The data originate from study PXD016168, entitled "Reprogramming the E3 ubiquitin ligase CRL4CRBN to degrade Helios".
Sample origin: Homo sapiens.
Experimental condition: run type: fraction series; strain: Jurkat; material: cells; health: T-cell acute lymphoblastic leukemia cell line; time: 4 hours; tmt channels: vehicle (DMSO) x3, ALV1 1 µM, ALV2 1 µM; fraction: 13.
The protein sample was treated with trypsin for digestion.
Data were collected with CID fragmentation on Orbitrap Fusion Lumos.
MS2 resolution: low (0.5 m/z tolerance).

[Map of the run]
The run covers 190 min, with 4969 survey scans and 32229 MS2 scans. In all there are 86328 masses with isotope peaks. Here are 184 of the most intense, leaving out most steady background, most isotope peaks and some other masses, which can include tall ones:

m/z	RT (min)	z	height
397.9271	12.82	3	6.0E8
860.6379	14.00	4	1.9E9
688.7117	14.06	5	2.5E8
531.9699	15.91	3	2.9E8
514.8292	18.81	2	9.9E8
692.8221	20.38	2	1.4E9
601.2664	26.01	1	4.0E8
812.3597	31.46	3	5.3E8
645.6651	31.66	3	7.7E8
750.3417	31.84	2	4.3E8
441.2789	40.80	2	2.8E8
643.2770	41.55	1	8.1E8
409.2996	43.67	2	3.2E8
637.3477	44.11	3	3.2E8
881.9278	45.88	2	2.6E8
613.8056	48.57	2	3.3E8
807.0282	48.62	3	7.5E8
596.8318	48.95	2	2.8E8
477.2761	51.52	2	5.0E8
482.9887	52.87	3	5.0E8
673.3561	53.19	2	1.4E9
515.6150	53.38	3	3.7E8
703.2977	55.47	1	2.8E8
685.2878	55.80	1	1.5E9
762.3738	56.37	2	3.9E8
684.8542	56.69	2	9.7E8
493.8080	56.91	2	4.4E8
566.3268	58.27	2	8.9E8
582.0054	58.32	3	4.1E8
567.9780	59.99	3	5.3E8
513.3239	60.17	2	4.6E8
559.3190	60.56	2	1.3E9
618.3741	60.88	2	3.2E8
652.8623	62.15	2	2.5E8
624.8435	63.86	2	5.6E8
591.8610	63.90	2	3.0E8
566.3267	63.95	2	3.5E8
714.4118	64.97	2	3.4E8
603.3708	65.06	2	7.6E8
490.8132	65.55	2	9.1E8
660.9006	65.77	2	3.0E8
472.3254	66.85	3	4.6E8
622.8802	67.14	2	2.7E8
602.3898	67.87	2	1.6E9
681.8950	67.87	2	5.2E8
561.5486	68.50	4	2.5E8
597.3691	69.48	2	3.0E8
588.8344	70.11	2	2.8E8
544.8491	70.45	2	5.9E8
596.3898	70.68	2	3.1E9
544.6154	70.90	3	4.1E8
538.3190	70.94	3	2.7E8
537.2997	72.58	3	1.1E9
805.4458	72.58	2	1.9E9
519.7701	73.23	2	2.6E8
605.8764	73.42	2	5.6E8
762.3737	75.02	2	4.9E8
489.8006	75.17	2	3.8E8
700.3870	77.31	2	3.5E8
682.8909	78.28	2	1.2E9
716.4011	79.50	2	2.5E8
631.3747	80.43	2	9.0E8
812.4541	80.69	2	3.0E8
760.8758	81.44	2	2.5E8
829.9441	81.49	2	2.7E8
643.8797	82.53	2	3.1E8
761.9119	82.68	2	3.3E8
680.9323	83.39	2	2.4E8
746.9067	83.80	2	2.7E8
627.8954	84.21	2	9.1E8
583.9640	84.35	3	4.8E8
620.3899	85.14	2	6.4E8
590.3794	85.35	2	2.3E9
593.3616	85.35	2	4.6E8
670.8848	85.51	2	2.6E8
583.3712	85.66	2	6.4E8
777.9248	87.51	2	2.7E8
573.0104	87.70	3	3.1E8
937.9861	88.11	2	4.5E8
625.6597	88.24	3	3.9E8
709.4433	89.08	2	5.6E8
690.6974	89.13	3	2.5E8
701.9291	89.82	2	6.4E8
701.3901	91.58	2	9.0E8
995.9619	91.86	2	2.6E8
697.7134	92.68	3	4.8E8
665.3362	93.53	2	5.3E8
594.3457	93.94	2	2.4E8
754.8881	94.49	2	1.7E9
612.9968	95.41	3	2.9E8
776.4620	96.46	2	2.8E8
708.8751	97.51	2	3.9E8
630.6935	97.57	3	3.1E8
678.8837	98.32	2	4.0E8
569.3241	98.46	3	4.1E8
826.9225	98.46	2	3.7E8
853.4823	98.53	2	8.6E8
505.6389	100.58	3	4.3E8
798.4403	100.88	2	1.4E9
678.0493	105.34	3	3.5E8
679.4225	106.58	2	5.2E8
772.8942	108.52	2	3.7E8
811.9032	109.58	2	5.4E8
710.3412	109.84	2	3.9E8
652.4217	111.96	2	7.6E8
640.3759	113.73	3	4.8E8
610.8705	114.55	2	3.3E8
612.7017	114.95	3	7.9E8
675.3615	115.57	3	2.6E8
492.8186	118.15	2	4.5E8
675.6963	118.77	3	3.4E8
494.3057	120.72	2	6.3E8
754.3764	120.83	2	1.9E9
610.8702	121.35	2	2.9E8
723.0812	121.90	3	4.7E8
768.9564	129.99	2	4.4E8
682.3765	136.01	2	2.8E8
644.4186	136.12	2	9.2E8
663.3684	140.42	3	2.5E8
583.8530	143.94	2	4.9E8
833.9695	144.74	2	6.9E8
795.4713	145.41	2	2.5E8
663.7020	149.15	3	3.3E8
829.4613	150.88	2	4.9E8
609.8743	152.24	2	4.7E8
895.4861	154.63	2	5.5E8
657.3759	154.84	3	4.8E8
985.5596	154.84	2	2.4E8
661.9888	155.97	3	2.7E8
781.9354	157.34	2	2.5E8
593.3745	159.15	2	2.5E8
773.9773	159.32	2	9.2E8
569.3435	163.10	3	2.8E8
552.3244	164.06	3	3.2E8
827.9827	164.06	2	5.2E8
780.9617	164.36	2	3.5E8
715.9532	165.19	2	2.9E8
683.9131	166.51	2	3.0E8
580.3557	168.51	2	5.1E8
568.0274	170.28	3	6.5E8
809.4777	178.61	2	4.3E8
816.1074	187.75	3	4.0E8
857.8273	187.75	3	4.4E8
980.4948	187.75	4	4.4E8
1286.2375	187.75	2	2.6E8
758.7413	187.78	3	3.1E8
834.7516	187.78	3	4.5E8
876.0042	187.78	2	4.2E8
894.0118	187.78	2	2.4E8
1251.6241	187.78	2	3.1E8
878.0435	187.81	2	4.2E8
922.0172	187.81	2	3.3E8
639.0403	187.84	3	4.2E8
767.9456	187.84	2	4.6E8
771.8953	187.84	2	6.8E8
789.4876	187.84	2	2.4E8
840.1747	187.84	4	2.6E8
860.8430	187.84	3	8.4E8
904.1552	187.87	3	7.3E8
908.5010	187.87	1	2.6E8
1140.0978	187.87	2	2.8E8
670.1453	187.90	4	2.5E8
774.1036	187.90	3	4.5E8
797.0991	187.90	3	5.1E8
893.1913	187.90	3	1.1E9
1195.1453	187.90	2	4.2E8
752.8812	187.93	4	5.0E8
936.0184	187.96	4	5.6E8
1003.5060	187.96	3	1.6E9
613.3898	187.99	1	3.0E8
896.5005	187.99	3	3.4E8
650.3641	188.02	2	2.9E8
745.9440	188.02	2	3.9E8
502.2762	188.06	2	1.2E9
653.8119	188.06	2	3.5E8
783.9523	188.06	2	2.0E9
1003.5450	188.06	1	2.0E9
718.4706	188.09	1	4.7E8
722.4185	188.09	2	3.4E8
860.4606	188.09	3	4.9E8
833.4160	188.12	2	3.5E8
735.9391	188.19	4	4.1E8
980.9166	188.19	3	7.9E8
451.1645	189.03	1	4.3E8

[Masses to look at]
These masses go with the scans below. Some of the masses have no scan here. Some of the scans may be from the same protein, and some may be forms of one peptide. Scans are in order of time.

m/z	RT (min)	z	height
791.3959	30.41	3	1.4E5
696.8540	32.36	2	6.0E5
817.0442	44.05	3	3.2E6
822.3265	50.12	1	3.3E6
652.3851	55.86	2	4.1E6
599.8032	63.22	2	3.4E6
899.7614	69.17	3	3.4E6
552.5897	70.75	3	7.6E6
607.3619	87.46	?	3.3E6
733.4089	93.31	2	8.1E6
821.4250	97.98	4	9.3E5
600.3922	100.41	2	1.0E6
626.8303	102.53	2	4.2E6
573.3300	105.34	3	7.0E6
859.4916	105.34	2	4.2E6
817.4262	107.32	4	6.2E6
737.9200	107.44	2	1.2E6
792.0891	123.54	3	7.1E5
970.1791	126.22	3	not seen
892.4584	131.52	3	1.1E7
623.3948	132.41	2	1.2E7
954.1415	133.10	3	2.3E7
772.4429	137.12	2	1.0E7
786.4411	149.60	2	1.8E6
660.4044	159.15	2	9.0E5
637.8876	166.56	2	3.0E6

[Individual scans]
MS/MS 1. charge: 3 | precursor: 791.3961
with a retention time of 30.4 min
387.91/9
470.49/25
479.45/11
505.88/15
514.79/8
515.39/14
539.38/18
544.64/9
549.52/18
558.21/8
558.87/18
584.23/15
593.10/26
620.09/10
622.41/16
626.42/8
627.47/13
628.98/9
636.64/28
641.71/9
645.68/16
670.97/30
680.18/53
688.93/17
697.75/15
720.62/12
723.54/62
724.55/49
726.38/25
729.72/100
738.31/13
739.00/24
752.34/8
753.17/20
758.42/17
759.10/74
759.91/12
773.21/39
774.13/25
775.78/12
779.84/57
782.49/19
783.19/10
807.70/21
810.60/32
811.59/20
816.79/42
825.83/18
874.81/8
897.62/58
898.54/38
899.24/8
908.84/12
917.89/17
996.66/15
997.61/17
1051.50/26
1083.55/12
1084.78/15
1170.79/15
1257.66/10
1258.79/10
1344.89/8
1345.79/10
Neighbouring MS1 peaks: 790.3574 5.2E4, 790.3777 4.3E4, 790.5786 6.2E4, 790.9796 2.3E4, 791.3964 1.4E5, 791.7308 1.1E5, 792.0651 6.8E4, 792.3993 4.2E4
Ions assigned: 729.72 b13-H2O++, 759.10 y16++, 723.54 y7, 897.62 y9, 680.18 b12-H2O++ or y21-H2O+++, 816.79 b15-H2O++, 773.21 b14-H2O++, 898.54 y9 isotope, 810.60 y8, 636.64 b11-H2O++, 1051.50 b20++, 811.59 y8 isotope, 825.83 b15++, 539.38 y5, 688.93 b12++, 917.89 b17++, 622.41 b4, 645.68 b11++, 1170.79 y12, 996.66 y10, 1083.55 y11, 479.45 b7++, 1257.66 y13, 1258.79 y13 isotope, 1344.89 y14, 626.42 y6, 514.79 b8++
Hits: {"(+229.16)-SAPHSM(+15.99)TASSSSVSSPSPGLPR": 0.99}
Source protein: PHD finger protein 1 (PHF1, O43189)

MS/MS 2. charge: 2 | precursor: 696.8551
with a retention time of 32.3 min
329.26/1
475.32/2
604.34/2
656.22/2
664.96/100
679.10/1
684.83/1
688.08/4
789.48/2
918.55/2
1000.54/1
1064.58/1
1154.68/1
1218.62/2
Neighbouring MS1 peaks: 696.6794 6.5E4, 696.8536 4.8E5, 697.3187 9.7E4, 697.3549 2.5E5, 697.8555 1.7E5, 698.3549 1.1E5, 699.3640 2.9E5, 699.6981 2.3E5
Ions assigned: 688.08 precursor-H2O++, 475.32 y4, 1218.62 b9, 789.48 b5, 918.55 b6, 329.26 b1
Hits: {"(+229.16)-VAM(+15.99)LEENGER": 0.90}
Source protein: NudC domain-containing protein 3 (NUDCD3, Q8IVD9)

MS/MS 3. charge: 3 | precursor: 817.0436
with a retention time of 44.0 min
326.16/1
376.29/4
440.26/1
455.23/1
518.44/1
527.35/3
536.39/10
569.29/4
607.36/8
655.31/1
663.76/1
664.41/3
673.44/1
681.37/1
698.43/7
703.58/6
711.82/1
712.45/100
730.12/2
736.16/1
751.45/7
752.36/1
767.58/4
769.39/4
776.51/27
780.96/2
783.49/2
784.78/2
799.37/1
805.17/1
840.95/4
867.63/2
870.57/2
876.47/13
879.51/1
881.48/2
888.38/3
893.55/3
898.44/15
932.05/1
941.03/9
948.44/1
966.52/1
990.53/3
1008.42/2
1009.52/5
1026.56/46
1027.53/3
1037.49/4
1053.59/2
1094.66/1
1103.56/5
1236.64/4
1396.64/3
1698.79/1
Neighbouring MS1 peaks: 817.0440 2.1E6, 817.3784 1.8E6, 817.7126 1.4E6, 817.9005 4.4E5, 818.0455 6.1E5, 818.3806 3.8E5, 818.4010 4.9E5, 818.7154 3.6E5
Ions assigned: 712.45 y10++, 1026.56 b9, 776.51 y11++, 898.44 b8, 876.47 y13++, 536.39 y2, 941.03 y14++, 607.36 y8++, 751.45 y4, 698.43 b6, 703.58 y10-H2O++, 1103.56 y17++, 1009.52 b9-NH3, 767.58 y11-H2O++, 376.29 y1, 1236.64 b11, 769.39 b7, 1037.49 b18++, 569.29 b5, 527.35 y7++, 664.41 y3, 1396.64 b12, 990.53 y15++, 1027.53 b9 isotope, 893.55 b16++, 1053.59 y7, 881.48 b8-NH3, 752.36 y4 isotope, 966.52 y6, 879.51 y5, 1698.79 b15
Hits: {"NEPEVEAEQPLC(+57.02)SSQSQC(+57.02)K(+229.16)": 0.99}
Source protein: Gem-associated protein 5 (GEMIN5, Q8TEQ6)

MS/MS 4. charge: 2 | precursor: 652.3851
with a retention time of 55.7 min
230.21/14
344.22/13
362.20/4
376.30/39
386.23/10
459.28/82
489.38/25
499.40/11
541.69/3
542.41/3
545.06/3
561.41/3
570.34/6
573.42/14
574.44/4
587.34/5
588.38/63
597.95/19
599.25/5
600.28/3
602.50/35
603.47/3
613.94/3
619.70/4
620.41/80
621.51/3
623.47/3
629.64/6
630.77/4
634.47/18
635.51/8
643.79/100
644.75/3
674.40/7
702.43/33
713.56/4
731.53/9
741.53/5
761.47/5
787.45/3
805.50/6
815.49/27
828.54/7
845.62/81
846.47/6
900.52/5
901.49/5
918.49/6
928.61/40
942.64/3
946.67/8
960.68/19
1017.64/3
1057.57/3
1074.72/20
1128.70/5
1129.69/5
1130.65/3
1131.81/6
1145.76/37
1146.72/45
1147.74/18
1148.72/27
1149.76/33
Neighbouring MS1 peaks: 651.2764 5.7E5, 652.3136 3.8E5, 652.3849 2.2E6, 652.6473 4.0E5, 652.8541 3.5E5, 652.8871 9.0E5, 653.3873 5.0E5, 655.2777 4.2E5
Ions assigned: 643.79 precursor-H2O++, 459.28 b2, 845.62 y5, 928.61 b6, 376.30 y1, 602.50 y3, 702.43 b4, 815.49 b5, 489.38 y2, 960.68 y6, 573.42 b3, 344.22 b1, 731.53 y4, 674.40 a4, 828.54 y5-NH3, 846.47 y5 isotope, 900.52 a6, 574.44 b3 isotope, 713.56 y4-H2O, 787.45 a5, 942.64 y6-H2O, 603.47 y3 isotope
Hits: {"(+229.16)-NDNELLK(+229.16)": 0.99}
Source protein: CTD small phosphatase-like protein 2 (CTDSPL2, Q05D32)

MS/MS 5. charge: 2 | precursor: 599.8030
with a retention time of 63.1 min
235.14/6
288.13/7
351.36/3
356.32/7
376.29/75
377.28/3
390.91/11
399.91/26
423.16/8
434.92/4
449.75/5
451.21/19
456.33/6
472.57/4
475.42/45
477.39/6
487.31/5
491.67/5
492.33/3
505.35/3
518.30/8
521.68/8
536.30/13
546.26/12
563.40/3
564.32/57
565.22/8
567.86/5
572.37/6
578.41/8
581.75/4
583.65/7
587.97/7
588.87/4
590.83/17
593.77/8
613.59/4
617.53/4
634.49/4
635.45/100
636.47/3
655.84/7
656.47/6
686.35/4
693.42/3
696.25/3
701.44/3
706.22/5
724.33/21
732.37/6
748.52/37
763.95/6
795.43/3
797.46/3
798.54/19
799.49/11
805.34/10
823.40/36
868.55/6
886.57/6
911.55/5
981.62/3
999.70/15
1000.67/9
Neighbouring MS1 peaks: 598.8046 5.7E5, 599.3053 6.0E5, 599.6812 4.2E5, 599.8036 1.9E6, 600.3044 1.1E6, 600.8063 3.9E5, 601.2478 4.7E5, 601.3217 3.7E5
Ions assigned: 635.45 b3, 564.32 y4, 590.83 precursor-H2O++, 546.26 y4-H2O, 805.34 y6-NH3, 565.22 y4 isotope, 288.13 y2, 911.55 b5, 636.47 b3 isotope, 693.42 y5
Hits: {"(+229.16)-M(+15.99)EEEFIR": 0.95}
Source protein: 26S proteasome regulatory subunit 4 (PSMC1, P62191)

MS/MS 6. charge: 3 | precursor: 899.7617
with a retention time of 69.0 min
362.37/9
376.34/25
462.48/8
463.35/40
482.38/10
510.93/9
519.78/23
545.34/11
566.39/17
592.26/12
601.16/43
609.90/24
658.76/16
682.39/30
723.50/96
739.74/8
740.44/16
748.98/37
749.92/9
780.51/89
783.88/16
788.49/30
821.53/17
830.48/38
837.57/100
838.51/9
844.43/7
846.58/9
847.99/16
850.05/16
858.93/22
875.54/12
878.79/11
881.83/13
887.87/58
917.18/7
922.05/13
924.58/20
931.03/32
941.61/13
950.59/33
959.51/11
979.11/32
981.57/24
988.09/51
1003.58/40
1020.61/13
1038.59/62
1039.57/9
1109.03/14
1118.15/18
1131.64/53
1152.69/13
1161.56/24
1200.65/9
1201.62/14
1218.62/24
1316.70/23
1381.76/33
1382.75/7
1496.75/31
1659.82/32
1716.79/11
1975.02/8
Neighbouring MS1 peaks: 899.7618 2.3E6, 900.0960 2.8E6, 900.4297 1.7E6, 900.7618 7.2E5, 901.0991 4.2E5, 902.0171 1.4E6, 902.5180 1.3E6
Ions assigned: 837.57 y6, 723.50 y4, 780.51 y5, 1038.59 y9, 887.87 b14++, 1131.64 b8, 988.09 b17++, 601.16 y10++, 463.35 y2, 1003.58 b7, 830.48 b12++, 748.98 b11++, 1381.76 b10, 950.59 b16-H2O++, 979.11 b17-H2O++, 1659.82 b12, 931.03 b15++, 1496.75 b11, 682.39 b10-H2O++, 788.49 b5, 376.34 y1, 981.57 y8, 1161.56 b20++, 1218.62 b9, 609.90 b9++, 519.78 y9++, 1316.70 y11, 858.93 b13++, 924.58 y7, 1118.15 b19++, 566.39 b8++, 821.53 b12-H2O++, 740.44 y12++, 850.05 b13-H2O++, 847.99 y14++, 783.88 y13++, 658.76 y11++, 1201.62 y10, 1109.03 b19-H2O++, 1020.61 y9-H2O, 1152.69 b20-H2O++, 922.05 b15-H2O++, 875.54 b6, 1716.79 b13, 959.51 b16++, 545.34 b3, 838.51 y6 isotope, 362.37 y4++, 1039.57 y9 isotope, 1200.65 b9-H2O, 739.74 b11-H2O++, 1975.02 b17, 1382.75 b10 isotope
Hits: {"(+229.16)-SIDDQSQQSYDYGGSGGPYSK(+229.16)": 0.99}
Source protein: Protein YIPF5 (YIPF5, Q969M3)

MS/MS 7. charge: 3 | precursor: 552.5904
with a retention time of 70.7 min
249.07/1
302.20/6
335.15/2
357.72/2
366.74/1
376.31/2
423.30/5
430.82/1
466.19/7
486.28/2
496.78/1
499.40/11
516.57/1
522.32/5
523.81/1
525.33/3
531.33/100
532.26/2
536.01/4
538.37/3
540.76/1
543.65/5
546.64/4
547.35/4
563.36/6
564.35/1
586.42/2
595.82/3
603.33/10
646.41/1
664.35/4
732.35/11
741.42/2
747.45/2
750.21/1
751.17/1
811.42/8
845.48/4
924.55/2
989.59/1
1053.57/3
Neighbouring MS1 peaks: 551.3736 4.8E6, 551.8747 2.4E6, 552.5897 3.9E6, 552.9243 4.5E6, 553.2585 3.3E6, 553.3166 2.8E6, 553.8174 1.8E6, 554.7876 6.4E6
Ions assigned: 732.35 y5, 603.33 y4, 811.42 b5, 466.19 y3, 302.20 y4++, 563.36 b3, 423.30 y6++, 845.48 y6, 664.35 b4, 546.64 precursor-H2O+++, 547.35 y8++, 1053.57 b7, 538.37 y8-H2O++, 924.55 b6, 357.72 y5-H2O++, 564.35 b3 isotope
Hits: {"(+229.16)-M(+15.99)ADTFLEHMC(+57.02)R": 0.99}
Source protein: Pyruvate kinase PKM (PKM, P14618)

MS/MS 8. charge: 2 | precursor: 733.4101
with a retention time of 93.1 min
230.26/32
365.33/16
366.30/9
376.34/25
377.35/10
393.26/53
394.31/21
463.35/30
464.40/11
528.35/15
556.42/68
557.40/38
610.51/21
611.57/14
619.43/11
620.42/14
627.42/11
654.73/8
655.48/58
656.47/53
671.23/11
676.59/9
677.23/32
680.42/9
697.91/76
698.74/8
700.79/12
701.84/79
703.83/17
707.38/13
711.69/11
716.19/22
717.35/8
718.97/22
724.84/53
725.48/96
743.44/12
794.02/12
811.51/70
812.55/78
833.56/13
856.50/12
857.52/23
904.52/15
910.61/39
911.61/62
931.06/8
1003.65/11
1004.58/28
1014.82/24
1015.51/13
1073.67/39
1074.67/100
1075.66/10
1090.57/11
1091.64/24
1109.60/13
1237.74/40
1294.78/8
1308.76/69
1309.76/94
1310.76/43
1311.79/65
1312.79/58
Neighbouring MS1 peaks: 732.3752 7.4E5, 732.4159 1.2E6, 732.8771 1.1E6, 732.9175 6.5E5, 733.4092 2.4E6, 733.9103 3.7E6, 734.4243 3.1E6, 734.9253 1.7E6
Ions assigned: 811.51 y5, 556.42 b2, 655.48 b3, 724.84 precursor-H2O++, 393.26 b1, 1073.67 y7, 910.61 y6, 463.35 y2, 376.34 y1, 610.51 y3, 365.33 a1, 528.35 a2, 856.50 b5, 1003.65 b6, 1090.57 b7, 627.42 a3, 464.40 y2 isotope
Hits: {"(+229.16)-YYVSNFSK(+229.16)": 0.99}
Source protein: Run domain Beclin-1-interacting and cysteine-rich domain-containing protein (RUBCN, Q92622) (or a close relative)

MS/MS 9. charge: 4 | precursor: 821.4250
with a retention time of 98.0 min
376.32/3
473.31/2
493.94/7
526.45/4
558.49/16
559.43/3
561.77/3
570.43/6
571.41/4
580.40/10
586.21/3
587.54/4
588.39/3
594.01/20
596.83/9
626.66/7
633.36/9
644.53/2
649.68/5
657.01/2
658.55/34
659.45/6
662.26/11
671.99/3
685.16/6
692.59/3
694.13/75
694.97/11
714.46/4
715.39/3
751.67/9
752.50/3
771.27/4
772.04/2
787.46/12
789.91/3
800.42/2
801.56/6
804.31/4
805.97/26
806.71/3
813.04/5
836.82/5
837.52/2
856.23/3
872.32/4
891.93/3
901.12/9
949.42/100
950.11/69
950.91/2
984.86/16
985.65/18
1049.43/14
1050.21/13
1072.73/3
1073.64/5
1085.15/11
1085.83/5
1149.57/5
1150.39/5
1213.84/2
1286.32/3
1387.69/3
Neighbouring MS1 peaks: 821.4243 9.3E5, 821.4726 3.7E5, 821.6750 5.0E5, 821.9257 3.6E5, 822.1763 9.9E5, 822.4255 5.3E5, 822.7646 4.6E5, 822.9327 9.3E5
Ions assigned: 949.42 y19++, 694.13 b11++, 658.55 b10++, 594.01 b9++, 984.86 y20++, 558.49 b8++, 1049.43 y21++, 633.36 y19+++, 751.67 y14++, 714.46 b4, 692.59 y6
Hits: {"(+229.16)-EM(+15.99)AHGSQEAEAPGAVAGAAEVPREPPILPR": 0.90}
Source protein: NudC domain-containing protein 3 (NUDCD3, Q8IVD9)

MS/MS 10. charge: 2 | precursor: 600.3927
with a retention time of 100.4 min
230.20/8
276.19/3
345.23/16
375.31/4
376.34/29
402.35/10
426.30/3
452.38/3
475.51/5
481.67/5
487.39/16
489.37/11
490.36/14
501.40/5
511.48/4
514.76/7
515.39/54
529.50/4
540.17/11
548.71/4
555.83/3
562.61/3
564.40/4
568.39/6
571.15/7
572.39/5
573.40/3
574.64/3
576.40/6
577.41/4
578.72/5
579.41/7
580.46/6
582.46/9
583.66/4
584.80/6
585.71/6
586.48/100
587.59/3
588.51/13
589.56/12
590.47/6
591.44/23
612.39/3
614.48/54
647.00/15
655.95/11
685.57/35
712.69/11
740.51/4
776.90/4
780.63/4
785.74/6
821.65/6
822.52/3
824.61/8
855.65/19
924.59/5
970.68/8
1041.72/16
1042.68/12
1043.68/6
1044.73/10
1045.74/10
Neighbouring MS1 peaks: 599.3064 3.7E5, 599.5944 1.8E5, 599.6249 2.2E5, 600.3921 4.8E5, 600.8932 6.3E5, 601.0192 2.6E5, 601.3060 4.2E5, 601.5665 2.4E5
Ions assigned: 515.39 b3, 685.57 y4, 376.34 y1, 591.44 precursor-H2O++, 855.65 y6, 487.39 a3, 345.23 b1, 402.35 b2, 824.61 b6, 475.51 y2, 780.63 y5-H2O
Hits: {"(+229.16)-DGLLPVK(+229.16)": 0.80, "other": 0.20}
Source protein: Zinc finger protein 394 (ZNF394, Q53GI3), if the peptide is right

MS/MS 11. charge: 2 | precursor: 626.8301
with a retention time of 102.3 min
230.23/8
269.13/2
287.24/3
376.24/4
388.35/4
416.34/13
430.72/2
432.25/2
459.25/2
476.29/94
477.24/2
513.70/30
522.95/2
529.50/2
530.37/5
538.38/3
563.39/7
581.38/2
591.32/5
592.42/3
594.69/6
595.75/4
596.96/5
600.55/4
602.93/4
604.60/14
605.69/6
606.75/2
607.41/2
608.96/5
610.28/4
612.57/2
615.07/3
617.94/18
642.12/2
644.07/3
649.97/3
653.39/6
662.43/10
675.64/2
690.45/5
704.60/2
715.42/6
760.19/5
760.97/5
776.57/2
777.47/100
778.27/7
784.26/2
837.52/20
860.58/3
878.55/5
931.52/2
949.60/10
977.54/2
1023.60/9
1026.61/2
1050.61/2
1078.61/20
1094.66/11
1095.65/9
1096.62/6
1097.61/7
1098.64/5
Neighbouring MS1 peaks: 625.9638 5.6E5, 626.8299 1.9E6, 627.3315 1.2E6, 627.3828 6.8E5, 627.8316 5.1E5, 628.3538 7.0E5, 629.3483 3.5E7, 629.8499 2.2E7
Ions assigned: 777.47 b4, 476.29 y4, 837.52 y7, 1078.61 b7, 617.94 precursor-H2O++, 416.34 b1, 662.43 b3, 949.60 b6, 778.27 b4 isotope, 563.39 b2, 878.55 b5, 591.32 y5, 690.45 y6, 388.35 a1, 592.42 y5 isotope, 860.58 b5-H2O, 931.52 b6-H2O, 459.25 y4-NH3, 477.24 y4 isotope
Hits: {"(+229.16)-WFVDTAER": 0.99}
Source protein: GATOR2 complex protein WDR24 (WDR24, Q96S15)

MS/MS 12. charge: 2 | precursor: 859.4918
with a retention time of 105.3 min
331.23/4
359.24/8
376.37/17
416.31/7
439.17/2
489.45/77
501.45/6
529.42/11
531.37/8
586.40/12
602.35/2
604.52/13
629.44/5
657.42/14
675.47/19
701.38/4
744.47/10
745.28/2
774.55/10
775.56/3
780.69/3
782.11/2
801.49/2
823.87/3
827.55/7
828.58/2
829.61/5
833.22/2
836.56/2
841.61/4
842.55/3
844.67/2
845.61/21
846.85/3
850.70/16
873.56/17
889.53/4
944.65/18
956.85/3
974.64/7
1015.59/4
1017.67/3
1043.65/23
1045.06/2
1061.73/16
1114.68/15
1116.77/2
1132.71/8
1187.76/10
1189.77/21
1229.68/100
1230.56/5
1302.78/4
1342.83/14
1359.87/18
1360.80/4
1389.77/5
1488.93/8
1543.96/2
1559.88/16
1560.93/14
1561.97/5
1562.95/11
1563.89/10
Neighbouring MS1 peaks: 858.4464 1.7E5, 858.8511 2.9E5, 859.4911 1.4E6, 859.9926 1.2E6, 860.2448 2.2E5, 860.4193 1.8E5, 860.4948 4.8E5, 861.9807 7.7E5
Ions assigned: 1229.68 b11, 489.45 y2, 1043.65 b9, 845.61 y6, 1189.77 y10, 675.47 y4, 944.65 b8, 1359.87 y12, 376.37 y1, 873.56 b7, 850.70 precursor-H2O++, 1061.73 y8, 1114.68 b10, 1342.83 b12, 657.42 b5, 604.52 y3, 586.40 b4, 529.42 b3, 774.55 y5, 744.47 b6, 359.24 b1, 1132.71 y9, 531.37 y8++, 416.31 b2, 974.64 y7, 827.55 y6-H2O, 501.45 a3, 1230.56 b11 isotope, 629.44 a5, 331.23 a1, 1302.78 y11, 1360.80 y12 isotope, 1015.59 a9, 775.56 y5 isotope, 745.28 b6 isotope
Hits: {"(+229.16)-EGLGASEAVADIK(+229.16)": 0.99}
Source protein: Nitric oxide-associated protein 1 (NOA1, Q8NC60)

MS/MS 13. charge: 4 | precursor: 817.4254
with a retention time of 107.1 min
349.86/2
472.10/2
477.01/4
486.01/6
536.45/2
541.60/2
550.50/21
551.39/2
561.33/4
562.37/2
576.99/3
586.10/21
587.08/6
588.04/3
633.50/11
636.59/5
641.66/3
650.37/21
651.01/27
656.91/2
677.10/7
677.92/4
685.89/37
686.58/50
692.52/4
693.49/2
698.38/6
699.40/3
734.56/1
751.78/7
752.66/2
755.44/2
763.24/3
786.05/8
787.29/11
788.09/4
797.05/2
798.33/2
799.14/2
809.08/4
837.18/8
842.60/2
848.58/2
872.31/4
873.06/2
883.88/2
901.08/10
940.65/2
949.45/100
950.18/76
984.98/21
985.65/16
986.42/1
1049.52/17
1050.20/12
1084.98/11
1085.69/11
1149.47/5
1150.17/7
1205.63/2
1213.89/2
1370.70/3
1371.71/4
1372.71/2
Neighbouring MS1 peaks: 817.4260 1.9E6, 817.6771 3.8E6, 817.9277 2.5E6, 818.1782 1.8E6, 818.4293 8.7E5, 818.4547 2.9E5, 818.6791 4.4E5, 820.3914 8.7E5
Relative to scan 9, this peptide measures about 16.00 Da lighter. The peaks in common include that scan's y6, y19++, y19+++, y20++ and y21++. Shifted by that mass, divided by the ion's charge: that scan's b4 to 698.38, b8++ to 550.50, b9++ to 586.10, b10++ to 650.37, b11++ to 685.89.
Ions assigned: 949.45 y19++, 685.89 b11++, 650.37 b10++, 586.10 b9++, 984.98 y20++, 550.50 b8++, 1049.52 y21++, 1084.98 y22++, 633.50 y19+++, 787.29 y15++, 486.01 b7++, 698.38 b4, 872.31 y17++, 561.33 b3, 692.52 y6, 699.40 b4 isotope, 1370.70 b11, 842.60 b6, 656.91 y20+++, 693.49 y6 isotope, 562.37 b3 isotope
Hits: {"(+229.16)-EMAHGSQEAEAPGAVAGAAEVPREPPILPR": 0.99}
Source protein: NudC domain-containing protein 3 (NUDCD3, Q8IVD9)

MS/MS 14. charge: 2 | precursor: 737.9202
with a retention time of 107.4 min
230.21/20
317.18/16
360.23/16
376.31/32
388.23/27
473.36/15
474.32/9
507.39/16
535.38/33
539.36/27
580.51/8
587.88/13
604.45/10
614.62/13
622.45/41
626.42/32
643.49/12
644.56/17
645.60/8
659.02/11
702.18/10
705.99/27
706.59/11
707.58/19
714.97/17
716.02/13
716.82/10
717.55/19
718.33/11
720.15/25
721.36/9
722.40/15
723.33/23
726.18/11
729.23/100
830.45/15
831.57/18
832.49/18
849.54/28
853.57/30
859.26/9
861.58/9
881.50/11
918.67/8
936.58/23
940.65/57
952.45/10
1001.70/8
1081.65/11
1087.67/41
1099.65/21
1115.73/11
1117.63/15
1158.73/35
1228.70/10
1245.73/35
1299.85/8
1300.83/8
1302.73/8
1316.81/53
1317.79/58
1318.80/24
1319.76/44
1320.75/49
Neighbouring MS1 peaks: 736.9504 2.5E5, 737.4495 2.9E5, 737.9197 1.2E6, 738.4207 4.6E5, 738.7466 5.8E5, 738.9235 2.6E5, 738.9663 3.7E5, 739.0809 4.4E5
Ions assigned: 729.23 precursor-H2O++, 940.65 y6, 622.45 b4, 1087.67 y7, 1158.73 y8, 535.38 b3, 376.31 y1, 626.42 y3, 853.57 y5, 849.54 b6, 539.36 y2, 388.23 b2, 936.58 b7, 1099.65 b8, 717.55 b5-H2O, 831.57 b6-H2O, 507.39 a3, 360.23 a2, 317.18 b1, 1081.65 b8-H2O, 604.45 b4-H2O
Hits: {"(+229.16)-SAFSLNSYK(+229.16)": 0.99}
Source protein: Fucose-1-phosphate guanylyltransferase (FPGT, O14772)

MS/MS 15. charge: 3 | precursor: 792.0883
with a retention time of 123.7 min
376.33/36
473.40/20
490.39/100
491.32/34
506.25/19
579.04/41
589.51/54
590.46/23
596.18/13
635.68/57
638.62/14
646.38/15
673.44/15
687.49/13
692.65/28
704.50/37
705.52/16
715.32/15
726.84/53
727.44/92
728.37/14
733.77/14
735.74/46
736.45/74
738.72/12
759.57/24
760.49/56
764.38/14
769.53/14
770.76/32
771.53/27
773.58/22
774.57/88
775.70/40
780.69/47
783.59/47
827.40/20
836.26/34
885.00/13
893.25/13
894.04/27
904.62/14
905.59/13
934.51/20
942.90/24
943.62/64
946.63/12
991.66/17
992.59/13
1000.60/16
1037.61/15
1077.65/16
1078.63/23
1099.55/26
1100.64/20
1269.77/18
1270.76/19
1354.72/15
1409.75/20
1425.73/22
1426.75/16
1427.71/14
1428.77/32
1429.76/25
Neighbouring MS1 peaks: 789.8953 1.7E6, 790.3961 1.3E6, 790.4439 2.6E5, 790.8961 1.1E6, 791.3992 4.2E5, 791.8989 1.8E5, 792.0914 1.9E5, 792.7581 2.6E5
Ions assigned: 490.39 y2, 635.68 b10++, 589.51 y3, 726.84 b12-H2O++, 783.59 b13-H2O++, 735.74 b12++, 579.04 b9++, 704.50 y4, 376.33 y1, 836.26 b14++, 491.32 y2 isotope, 692.65 b11++, 1099.55 b8, 590.46 y3 isotope, 773.58 y5-H2O, 1100.64 b8 isotope, 473.40 y2-NH3, 1269.77 b10, 991.66 y7, 705.52 y4 isotope, 673.44 b4, 638.62 y10++, 904.62 y6, 992.59 y7 isotope, 687.49 y4-NH3, 738.72 y12++
Hits: {"(+229.16)-LENSPEAEGLNSISDVNK(+229.16)": 0.99}
Source protein: Zinc finger protein 394 (ZNF394, Q53GI3)

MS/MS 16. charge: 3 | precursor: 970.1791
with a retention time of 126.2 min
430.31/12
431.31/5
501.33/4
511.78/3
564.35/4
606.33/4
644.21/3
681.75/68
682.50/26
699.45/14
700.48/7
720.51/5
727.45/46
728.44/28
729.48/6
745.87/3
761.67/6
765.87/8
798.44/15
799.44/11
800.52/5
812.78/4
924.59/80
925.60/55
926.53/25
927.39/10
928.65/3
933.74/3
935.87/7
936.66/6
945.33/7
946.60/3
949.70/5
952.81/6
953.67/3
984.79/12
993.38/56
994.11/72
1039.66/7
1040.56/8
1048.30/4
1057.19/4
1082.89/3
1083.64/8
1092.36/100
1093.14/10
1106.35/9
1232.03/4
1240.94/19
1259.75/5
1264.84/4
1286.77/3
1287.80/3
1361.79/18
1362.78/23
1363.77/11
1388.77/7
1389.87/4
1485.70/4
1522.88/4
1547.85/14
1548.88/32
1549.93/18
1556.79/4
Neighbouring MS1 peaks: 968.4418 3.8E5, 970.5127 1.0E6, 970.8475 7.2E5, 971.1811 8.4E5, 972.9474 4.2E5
Ions assigned: nothing assigned
Hits: no reliable match

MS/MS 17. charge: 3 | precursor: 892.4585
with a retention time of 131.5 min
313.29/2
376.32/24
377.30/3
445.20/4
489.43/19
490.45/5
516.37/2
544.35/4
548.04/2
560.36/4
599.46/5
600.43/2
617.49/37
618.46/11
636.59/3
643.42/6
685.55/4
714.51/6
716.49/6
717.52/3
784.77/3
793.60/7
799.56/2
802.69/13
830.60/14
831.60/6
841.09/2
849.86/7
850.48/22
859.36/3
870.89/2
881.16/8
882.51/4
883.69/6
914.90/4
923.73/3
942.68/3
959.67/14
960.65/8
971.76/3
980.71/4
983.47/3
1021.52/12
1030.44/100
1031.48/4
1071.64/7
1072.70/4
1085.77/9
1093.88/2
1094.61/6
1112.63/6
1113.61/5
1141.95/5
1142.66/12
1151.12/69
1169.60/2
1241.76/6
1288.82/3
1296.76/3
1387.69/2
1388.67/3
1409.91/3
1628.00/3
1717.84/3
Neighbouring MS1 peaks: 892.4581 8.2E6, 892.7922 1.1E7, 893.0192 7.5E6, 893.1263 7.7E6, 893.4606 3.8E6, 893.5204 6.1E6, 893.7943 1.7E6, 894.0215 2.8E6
Ions assigned: 1030.44 y17++ or b19++, 617.49 y3, 376.32 y1, 489.43 y2, 959.67 y6, 830.60 y5, 802.69 b15++, 618.46 y3 isotope, 960.65 y6 isotope, 716.49 y4, 714.51 b6, 1112.63 b10, 831.60 y5 isotope, 1113.61 b10 isotope, 490.45 y2 isotope, 882.51 b8, 560.36 b4, 980.71 b18++, 685.55 b13-H2O++, 942.68 y6-NH3, 923.73 b17++, 717.52 y4 isotope, 1288.82 y9, 983.47 b9, 377.30 y1 isotope, 1169.60 b11, 1387.69 b13
Hits: {"(+229.16)-DAGSGPPATEGSMDTLENVQLK(+229.16)": 0.99}
Source protein: Testis-specific Y-encoded-like protein 5 (TSPYL5, Q86VY4)

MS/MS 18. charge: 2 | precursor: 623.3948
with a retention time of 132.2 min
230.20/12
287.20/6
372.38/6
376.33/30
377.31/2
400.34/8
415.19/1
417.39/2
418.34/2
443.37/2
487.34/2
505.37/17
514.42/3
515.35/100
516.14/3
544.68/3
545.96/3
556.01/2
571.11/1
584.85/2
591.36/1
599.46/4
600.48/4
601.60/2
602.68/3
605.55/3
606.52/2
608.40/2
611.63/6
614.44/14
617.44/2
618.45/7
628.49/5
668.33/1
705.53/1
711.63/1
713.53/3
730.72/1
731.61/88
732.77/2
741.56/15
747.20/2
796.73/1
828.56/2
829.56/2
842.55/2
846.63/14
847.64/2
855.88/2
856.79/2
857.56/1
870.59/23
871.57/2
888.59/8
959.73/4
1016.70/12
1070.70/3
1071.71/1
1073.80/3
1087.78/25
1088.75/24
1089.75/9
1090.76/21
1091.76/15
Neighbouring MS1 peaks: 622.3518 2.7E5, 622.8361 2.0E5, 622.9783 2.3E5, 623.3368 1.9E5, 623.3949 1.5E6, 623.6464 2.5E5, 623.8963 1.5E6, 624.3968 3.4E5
Ions assigned: 515.35 b3, 731.61 y4, 376.33 y1, 870.59 b6, 505.37 y2, 741.56 b5, 846.63 y5, 614.44 precursor-H2O++, 400.34 b2, 618.45 y3, 287.20 b1, 372.38 a2, 628.49 b4, 959.73 y6, 732.77 y4 isotope, 842.55 a6, 377.31 y1 isotope, 847.64 y5 isotope, 871.57 b6 isotope
Hits: {"(+229.16)-GIDILEK(+229.16)": 0.50, "(+229.16)-GLDLLEK(+229.16)": 0.30, "(+229.16)-GIDLIEK(+229.16)": 0.15}
Source protein: Formin-binding protein 1 (FNBP1, Q96RU3) (or a close relative)

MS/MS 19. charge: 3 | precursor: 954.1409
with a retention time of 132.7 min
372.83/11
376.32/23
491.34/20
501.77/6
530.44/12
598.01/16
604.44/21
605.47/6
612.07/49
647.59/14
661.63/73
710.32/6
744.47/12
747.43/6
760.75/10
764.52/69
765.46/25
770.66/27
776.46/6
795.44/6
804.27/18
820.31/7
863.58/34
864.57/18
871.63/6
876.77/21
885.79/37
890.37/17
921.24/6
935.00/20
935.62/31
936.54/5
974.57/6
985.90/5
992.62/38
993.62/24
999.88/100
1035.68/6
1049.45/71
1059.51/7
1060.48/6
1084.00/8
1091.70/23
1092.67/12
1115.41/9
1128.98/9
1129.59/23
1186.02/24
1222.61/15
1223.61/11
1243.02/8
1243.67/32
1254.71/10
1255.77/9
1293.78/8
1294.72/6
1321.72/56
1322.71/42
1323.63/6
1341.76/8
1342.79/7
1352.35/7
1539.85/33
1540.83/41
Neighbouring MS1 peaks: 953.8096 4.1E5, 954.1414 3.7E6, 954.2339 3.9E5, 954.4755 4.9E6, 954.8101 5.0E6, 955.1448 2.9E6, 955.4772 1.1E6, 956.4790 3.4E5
Ions assigned: 999.88 b15++, 661.63 b9++, 1049.45 b16++, 764.52 y4, 1321.72 b9, 612.07 b8++, 1322.71 b9 isotope, 992.62 y6, 885.79 b13++, 863.58 y5, 1539.85 y11, 770.66 y11++, 765.46 y4 isotope, 1186.02 b18++, 993.62 y6 isotope, 1091.70 y7, 376.32 y1, 604.44 y3, 935.00 b14++, 491.34 y2, 864.57 y5 isotope, 804.27 b12++, 1222.61 b8, 1092.67 y7 isotope, 744.47 b4, 530.44 b7++, 372.83 b4++, 1223.61 b8 isotope, 760.75 b11++, 1254.71 y8, 1255.77 y8 isotope, 1128.98 b17++, 1243.02 b19++, 1293.78 a9, 1341.76 y9, 820.31 y12++, 1059.51 b7, 1342.79 y9 isotope, 605.47 y3 isotope, 921.24 y14-H2O++, 501.77 b6++, 747.43 y4-NH3
Hits: {"(+229.16)-RNEDEEGYVPTSYVEVC(+57.02)LDK(+229.16)": 0.99}
Source protein: Formin-binding protein 1 (FNBP1, Q96RU3)

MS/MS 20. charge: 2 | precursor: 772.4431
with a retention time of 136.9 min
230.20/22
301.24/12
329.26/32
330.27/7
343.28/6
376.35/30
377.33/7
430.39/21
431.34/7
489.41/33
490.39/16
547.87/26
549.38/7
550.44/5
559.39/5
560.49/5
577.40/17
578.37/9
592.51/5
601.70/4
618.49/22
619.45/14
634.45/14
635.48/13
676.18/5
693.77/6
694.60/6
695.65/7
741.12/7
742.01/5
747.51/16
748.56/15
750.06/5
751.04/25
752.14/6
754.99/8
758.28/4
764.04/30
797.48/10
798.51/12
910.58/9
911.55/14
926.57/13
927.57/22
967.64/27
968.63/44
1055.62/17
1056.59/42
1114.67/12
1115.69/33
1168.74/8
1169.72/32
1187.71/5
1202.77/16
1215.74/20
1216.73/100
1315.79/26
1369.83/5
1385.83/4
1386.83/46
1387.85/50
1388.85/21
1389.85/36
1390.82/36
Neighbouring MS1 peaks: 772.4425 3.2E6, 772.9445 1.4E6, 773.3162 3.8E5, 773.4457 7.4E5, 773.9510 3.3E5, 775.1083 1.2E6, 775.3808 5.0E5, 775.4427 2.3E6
Ions assigned: 489.41 y2, 329.26 b1, 376.35 y1, 967.64 y6, 618.49 y3, 430.39 b2, 1215.74 y8, 577.40 b3, 1055.62 b7, 747.51 y4, 634.45 b4, 926.57 b6, 301.24 a1, 1114.67 y7, 797.48 b5, 910.58 y5, 578.37 b3 isotope, 1168.74 b8, 431.34 b2 isotope, 377.33 y1 isotope, 559.39 b3-H2O
Hits: {"(+229.16)-VTFGYEELK(+229.16)": 0.99}
Source protein: Serine protease FAM111A (FAM111A, Q96PZ2)

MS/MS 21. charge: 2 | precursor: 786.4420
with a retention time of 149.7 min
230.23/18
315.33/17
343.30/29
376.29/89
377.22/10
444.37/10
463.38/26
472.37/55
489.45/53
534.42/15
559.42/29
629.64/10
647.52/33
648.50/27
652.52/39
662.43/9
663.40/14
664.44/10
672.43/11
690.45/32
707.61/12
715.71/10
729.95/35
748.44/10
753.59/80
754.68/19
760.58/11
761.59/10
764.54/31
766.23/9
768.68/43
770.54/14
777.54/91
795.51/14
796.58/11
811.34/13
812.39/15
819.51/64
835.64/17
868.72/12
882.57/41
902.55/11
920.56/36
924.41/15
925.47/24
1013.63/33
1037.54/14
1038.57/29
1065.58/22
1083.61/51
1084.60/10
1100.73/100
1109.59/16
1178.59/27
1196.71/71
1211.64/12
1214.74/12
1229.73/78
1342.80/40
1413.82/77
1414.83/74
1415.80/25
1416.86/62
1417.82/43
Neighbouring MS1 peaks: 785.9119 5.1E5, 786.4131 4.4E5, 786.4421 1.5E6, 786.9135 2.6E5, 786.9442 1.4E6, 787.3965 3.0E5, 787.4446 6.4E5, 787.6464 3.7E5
Ions assigned: 1100.73 y7, 777.54 precursor-H2O++, 376.29 y1, 753.59 y4, 1229.73 y8, 1196.71 b8, 819.51 b5, 472.37 b2, 489.45 y2, 1083.61 b7, 882.57 y5, 652.52 y3, 920.56 b6, 1013.63 y6, 690.45 b4, 559.42 b3, 343.30 b1, 1178.59 b8-H2O, 1065.58 b7-H2O, 754.68 y4 isotope, 315.33 a1, 672.43 b4-H2O, 902.55 b6-H2O, 444.37 a2, 377.22 y1 isotope, 1084.60 b7 isotope, 662.43 a4
Hits: {"(+229.16)-LESMETYLK(+229.16)": 0.99}
Source protein: Iron-responsive element-binding protein 2 (IREB2, P48200)

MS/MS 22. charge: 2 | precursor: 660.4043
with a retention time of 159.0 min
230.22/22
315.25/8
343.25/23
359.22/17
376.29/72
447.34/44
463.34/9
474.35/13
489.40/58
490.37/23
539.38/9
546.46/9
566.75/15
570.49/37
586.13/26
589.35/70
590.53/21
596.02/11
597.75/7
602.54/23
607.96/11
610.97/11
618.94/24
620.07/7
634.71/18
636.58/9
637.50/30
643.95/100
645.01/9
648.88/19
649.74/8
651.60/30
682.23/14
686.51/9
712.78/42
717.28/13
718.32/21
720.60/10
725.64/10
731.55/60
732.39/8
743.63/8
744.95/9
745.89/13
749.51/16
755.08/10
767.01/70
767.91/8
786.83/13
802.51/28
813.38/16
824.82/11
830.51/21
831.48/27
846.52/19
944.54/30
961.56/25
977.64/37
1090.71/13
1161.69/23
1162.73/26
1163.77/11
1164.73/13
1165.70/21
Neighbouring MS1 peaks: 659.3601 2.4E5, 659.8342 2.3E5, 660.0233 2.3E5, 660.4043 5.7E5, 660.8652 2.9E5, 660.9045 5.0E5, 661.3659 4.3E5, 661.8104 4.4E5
Ions assigned: 376.29 y1, 589.35 b3, 731.55 y4, 489.40 y2, 977.64 y6, 651.60 precursor-H2O++, 944.54 b6, 831.48 b5, 602.54 y3, 490.37 y2 isotope, 343.25 b1, 718.32 b4, 590.53 b3 isotope, 846.52 y5, 813.38 b5-H2O, 474.35 b2, 732.39 y4 isotope, 315.25 a1
Hits: {"(+229.16)-LMDEILK(+229.16)": 0.99}
Source protein: Dehydrodolichyl diphosphate synthase complex subunit NUS1 (NUS1, Q96E22)

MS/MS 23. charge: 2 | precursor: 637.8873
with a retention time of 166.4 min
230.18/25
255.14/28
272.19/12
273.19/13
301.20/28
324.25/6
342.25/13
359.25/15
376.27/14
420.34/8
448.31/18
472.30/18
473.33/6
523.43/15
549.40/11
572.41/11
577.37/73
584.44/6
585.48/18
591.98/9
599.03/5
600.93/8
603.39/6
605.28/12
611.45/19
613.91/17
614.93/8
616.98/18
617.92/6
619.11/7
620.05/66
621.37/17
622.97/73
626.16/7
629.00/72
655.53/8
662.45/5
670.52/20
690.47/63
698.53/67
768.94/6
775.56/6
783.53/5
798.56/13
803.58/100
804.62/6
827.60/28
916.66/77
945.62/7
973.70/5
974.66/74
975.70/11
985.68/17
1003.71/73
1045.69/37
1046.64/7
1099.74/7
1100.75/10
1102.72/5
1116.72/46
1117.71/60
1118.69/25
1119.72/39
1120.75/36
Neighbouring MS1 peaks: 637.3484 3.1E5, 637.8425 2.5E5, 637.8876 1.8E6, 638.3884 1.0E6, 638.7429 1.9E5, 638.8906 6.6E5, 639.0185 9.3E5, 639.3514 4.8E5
Ions assigned: 803.58 b5, 916.66 b6, 974.66 y8, 577.37 b3, 1003.71 b7, 629.00 precursor-H2O++, 698.53 y6, 690.47 b4, 827.60 y7, 255.14 y2-NH3, 301.20 b1, 585.48 y5, 472.30 y4, 448.31 b2, 985.68 b7-H2O, 359.25 y3, 342.25 y3-NH3, 273.19 a1, 272.19 y2, 975.70 y8 isotope, 549.40 a3, 1100.75 b8, 420.34 a2, 775.56 a5, 804.62 b5 isotope, 473.33 y4 isotope, 662.45 a4
Hits: {"(+229.16)-AFELILSPR": 0.99}
Source protein: Stathmin (STMN1, P16949)

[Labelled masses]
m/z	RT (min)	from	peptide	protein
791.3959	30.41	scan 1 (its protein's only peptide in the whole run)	(+229.16)-SAPHSM(+15.99)TASSSSVSSPSPGLPR	PHF1 (rests on one peptide)
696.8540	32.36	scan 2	(+229.16)-VAM(+15.99)LEENGER	NUDCD3
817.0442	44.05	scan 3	NEPEVEAEQPLC(+57.02)SSQSQC(+57.02)K(+229.16)	GEMIN5
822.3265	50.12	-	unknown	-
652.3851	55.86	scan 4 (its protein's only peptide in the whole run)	(+229.16)-NDNELLK(+229.16)	CTDSPL2 (rests on one peptide)
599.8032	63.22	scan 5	(+229.16)-M(+15.99)EEEFIR	PSMC1
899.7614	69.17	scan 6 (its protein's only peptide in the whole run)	(+229.16)-SIDDQSQQSYDYGGSGGPYSK(+229.16)	YIPF5 (rests on one peptide)
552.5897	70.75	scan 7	(+229.16)-M(+15.99)ADTFLEHMC(+57.02)R	PKM
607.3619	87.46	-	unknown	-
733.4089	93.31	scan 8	(+229.16)-YYVSNFSK(+229.16)	RUBCN (or a close relative)
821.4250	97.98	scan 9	(+229.16)-EM(+15.99)AHGSQEAEAPGAVAGAAEVPREPPILPR	NUDCD3
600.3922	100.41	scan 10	(+229.16)-DGLLPVK(+229.16) (uncertain)	ZNF394, if the peptide is right
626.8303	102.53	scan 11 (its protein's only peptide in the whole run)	(+229.16)-WFVDTAER	WDR24 (rests on one peptide)
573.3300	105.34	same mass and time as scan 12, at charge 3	(+229.16)-EGLGASEAVADIK(+229.16)	NOA1
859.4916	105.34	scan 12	(+229.16)-EGLGASEAVADIK(+229.16)	NOA1
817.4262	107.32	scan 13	(+229.16)-EMAHGSQEAEAPGAVAGAAEVPREPPILPR	NUDCD3
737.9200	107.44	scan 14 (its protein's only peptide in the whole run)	(+229.16)-SAFSLNSYK(+229.16)	FPGT (rests on one peptide)
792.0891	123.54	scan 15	(+229.16)-LENSPEAEGLNSISDVNK(+229.16)	ZNF394
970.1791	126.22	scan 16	unknown	-
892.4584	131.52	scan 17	(+229.16)-DAGSGPPATEGSMDTLENVQLK(+229.16)	TSPYL5
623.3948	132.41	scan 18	(+229.16)-GIDILEK(+229.16) (I or L uncertain)	FNBP1 (or a close relative)
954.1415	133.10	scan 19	(+229.16)-RNEDEEGYVPTSYVEVC(+57.02)LDK(+229.16)	FNBP1
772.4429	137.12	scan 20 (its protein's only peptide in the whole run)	(+229.16)-VTFGYEELK(+229.16)	FAM111A (rests on one peptide)
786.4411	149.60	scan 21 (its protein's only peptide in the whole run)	(+229.16)-LESMETYLK(+229.16)	IREB2 (rests on one peptide)
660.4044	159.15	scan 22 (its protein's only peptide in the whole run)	(+229.16)-LMDEILK(+229.16)	NUS1 (rests on one peptide)
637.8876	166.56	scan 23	(+229.16)-AFELILSPR	STMN1

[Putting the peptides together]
- Scans 2, 9 and 13: 2 peptides of NudC domain-containing protein 3 (NUDCD3, Q8IVD9). These scans cover residues 141-170 and 226-235 of its 361 residues.
- Scans 18 and 19: 2 peptides of Formin-binding protein 1 (FNBP1, Q96RU3). These scans cover residues 21-27 and 593-612 of its 617 residues. 1 of the peptides could also come from a close relative.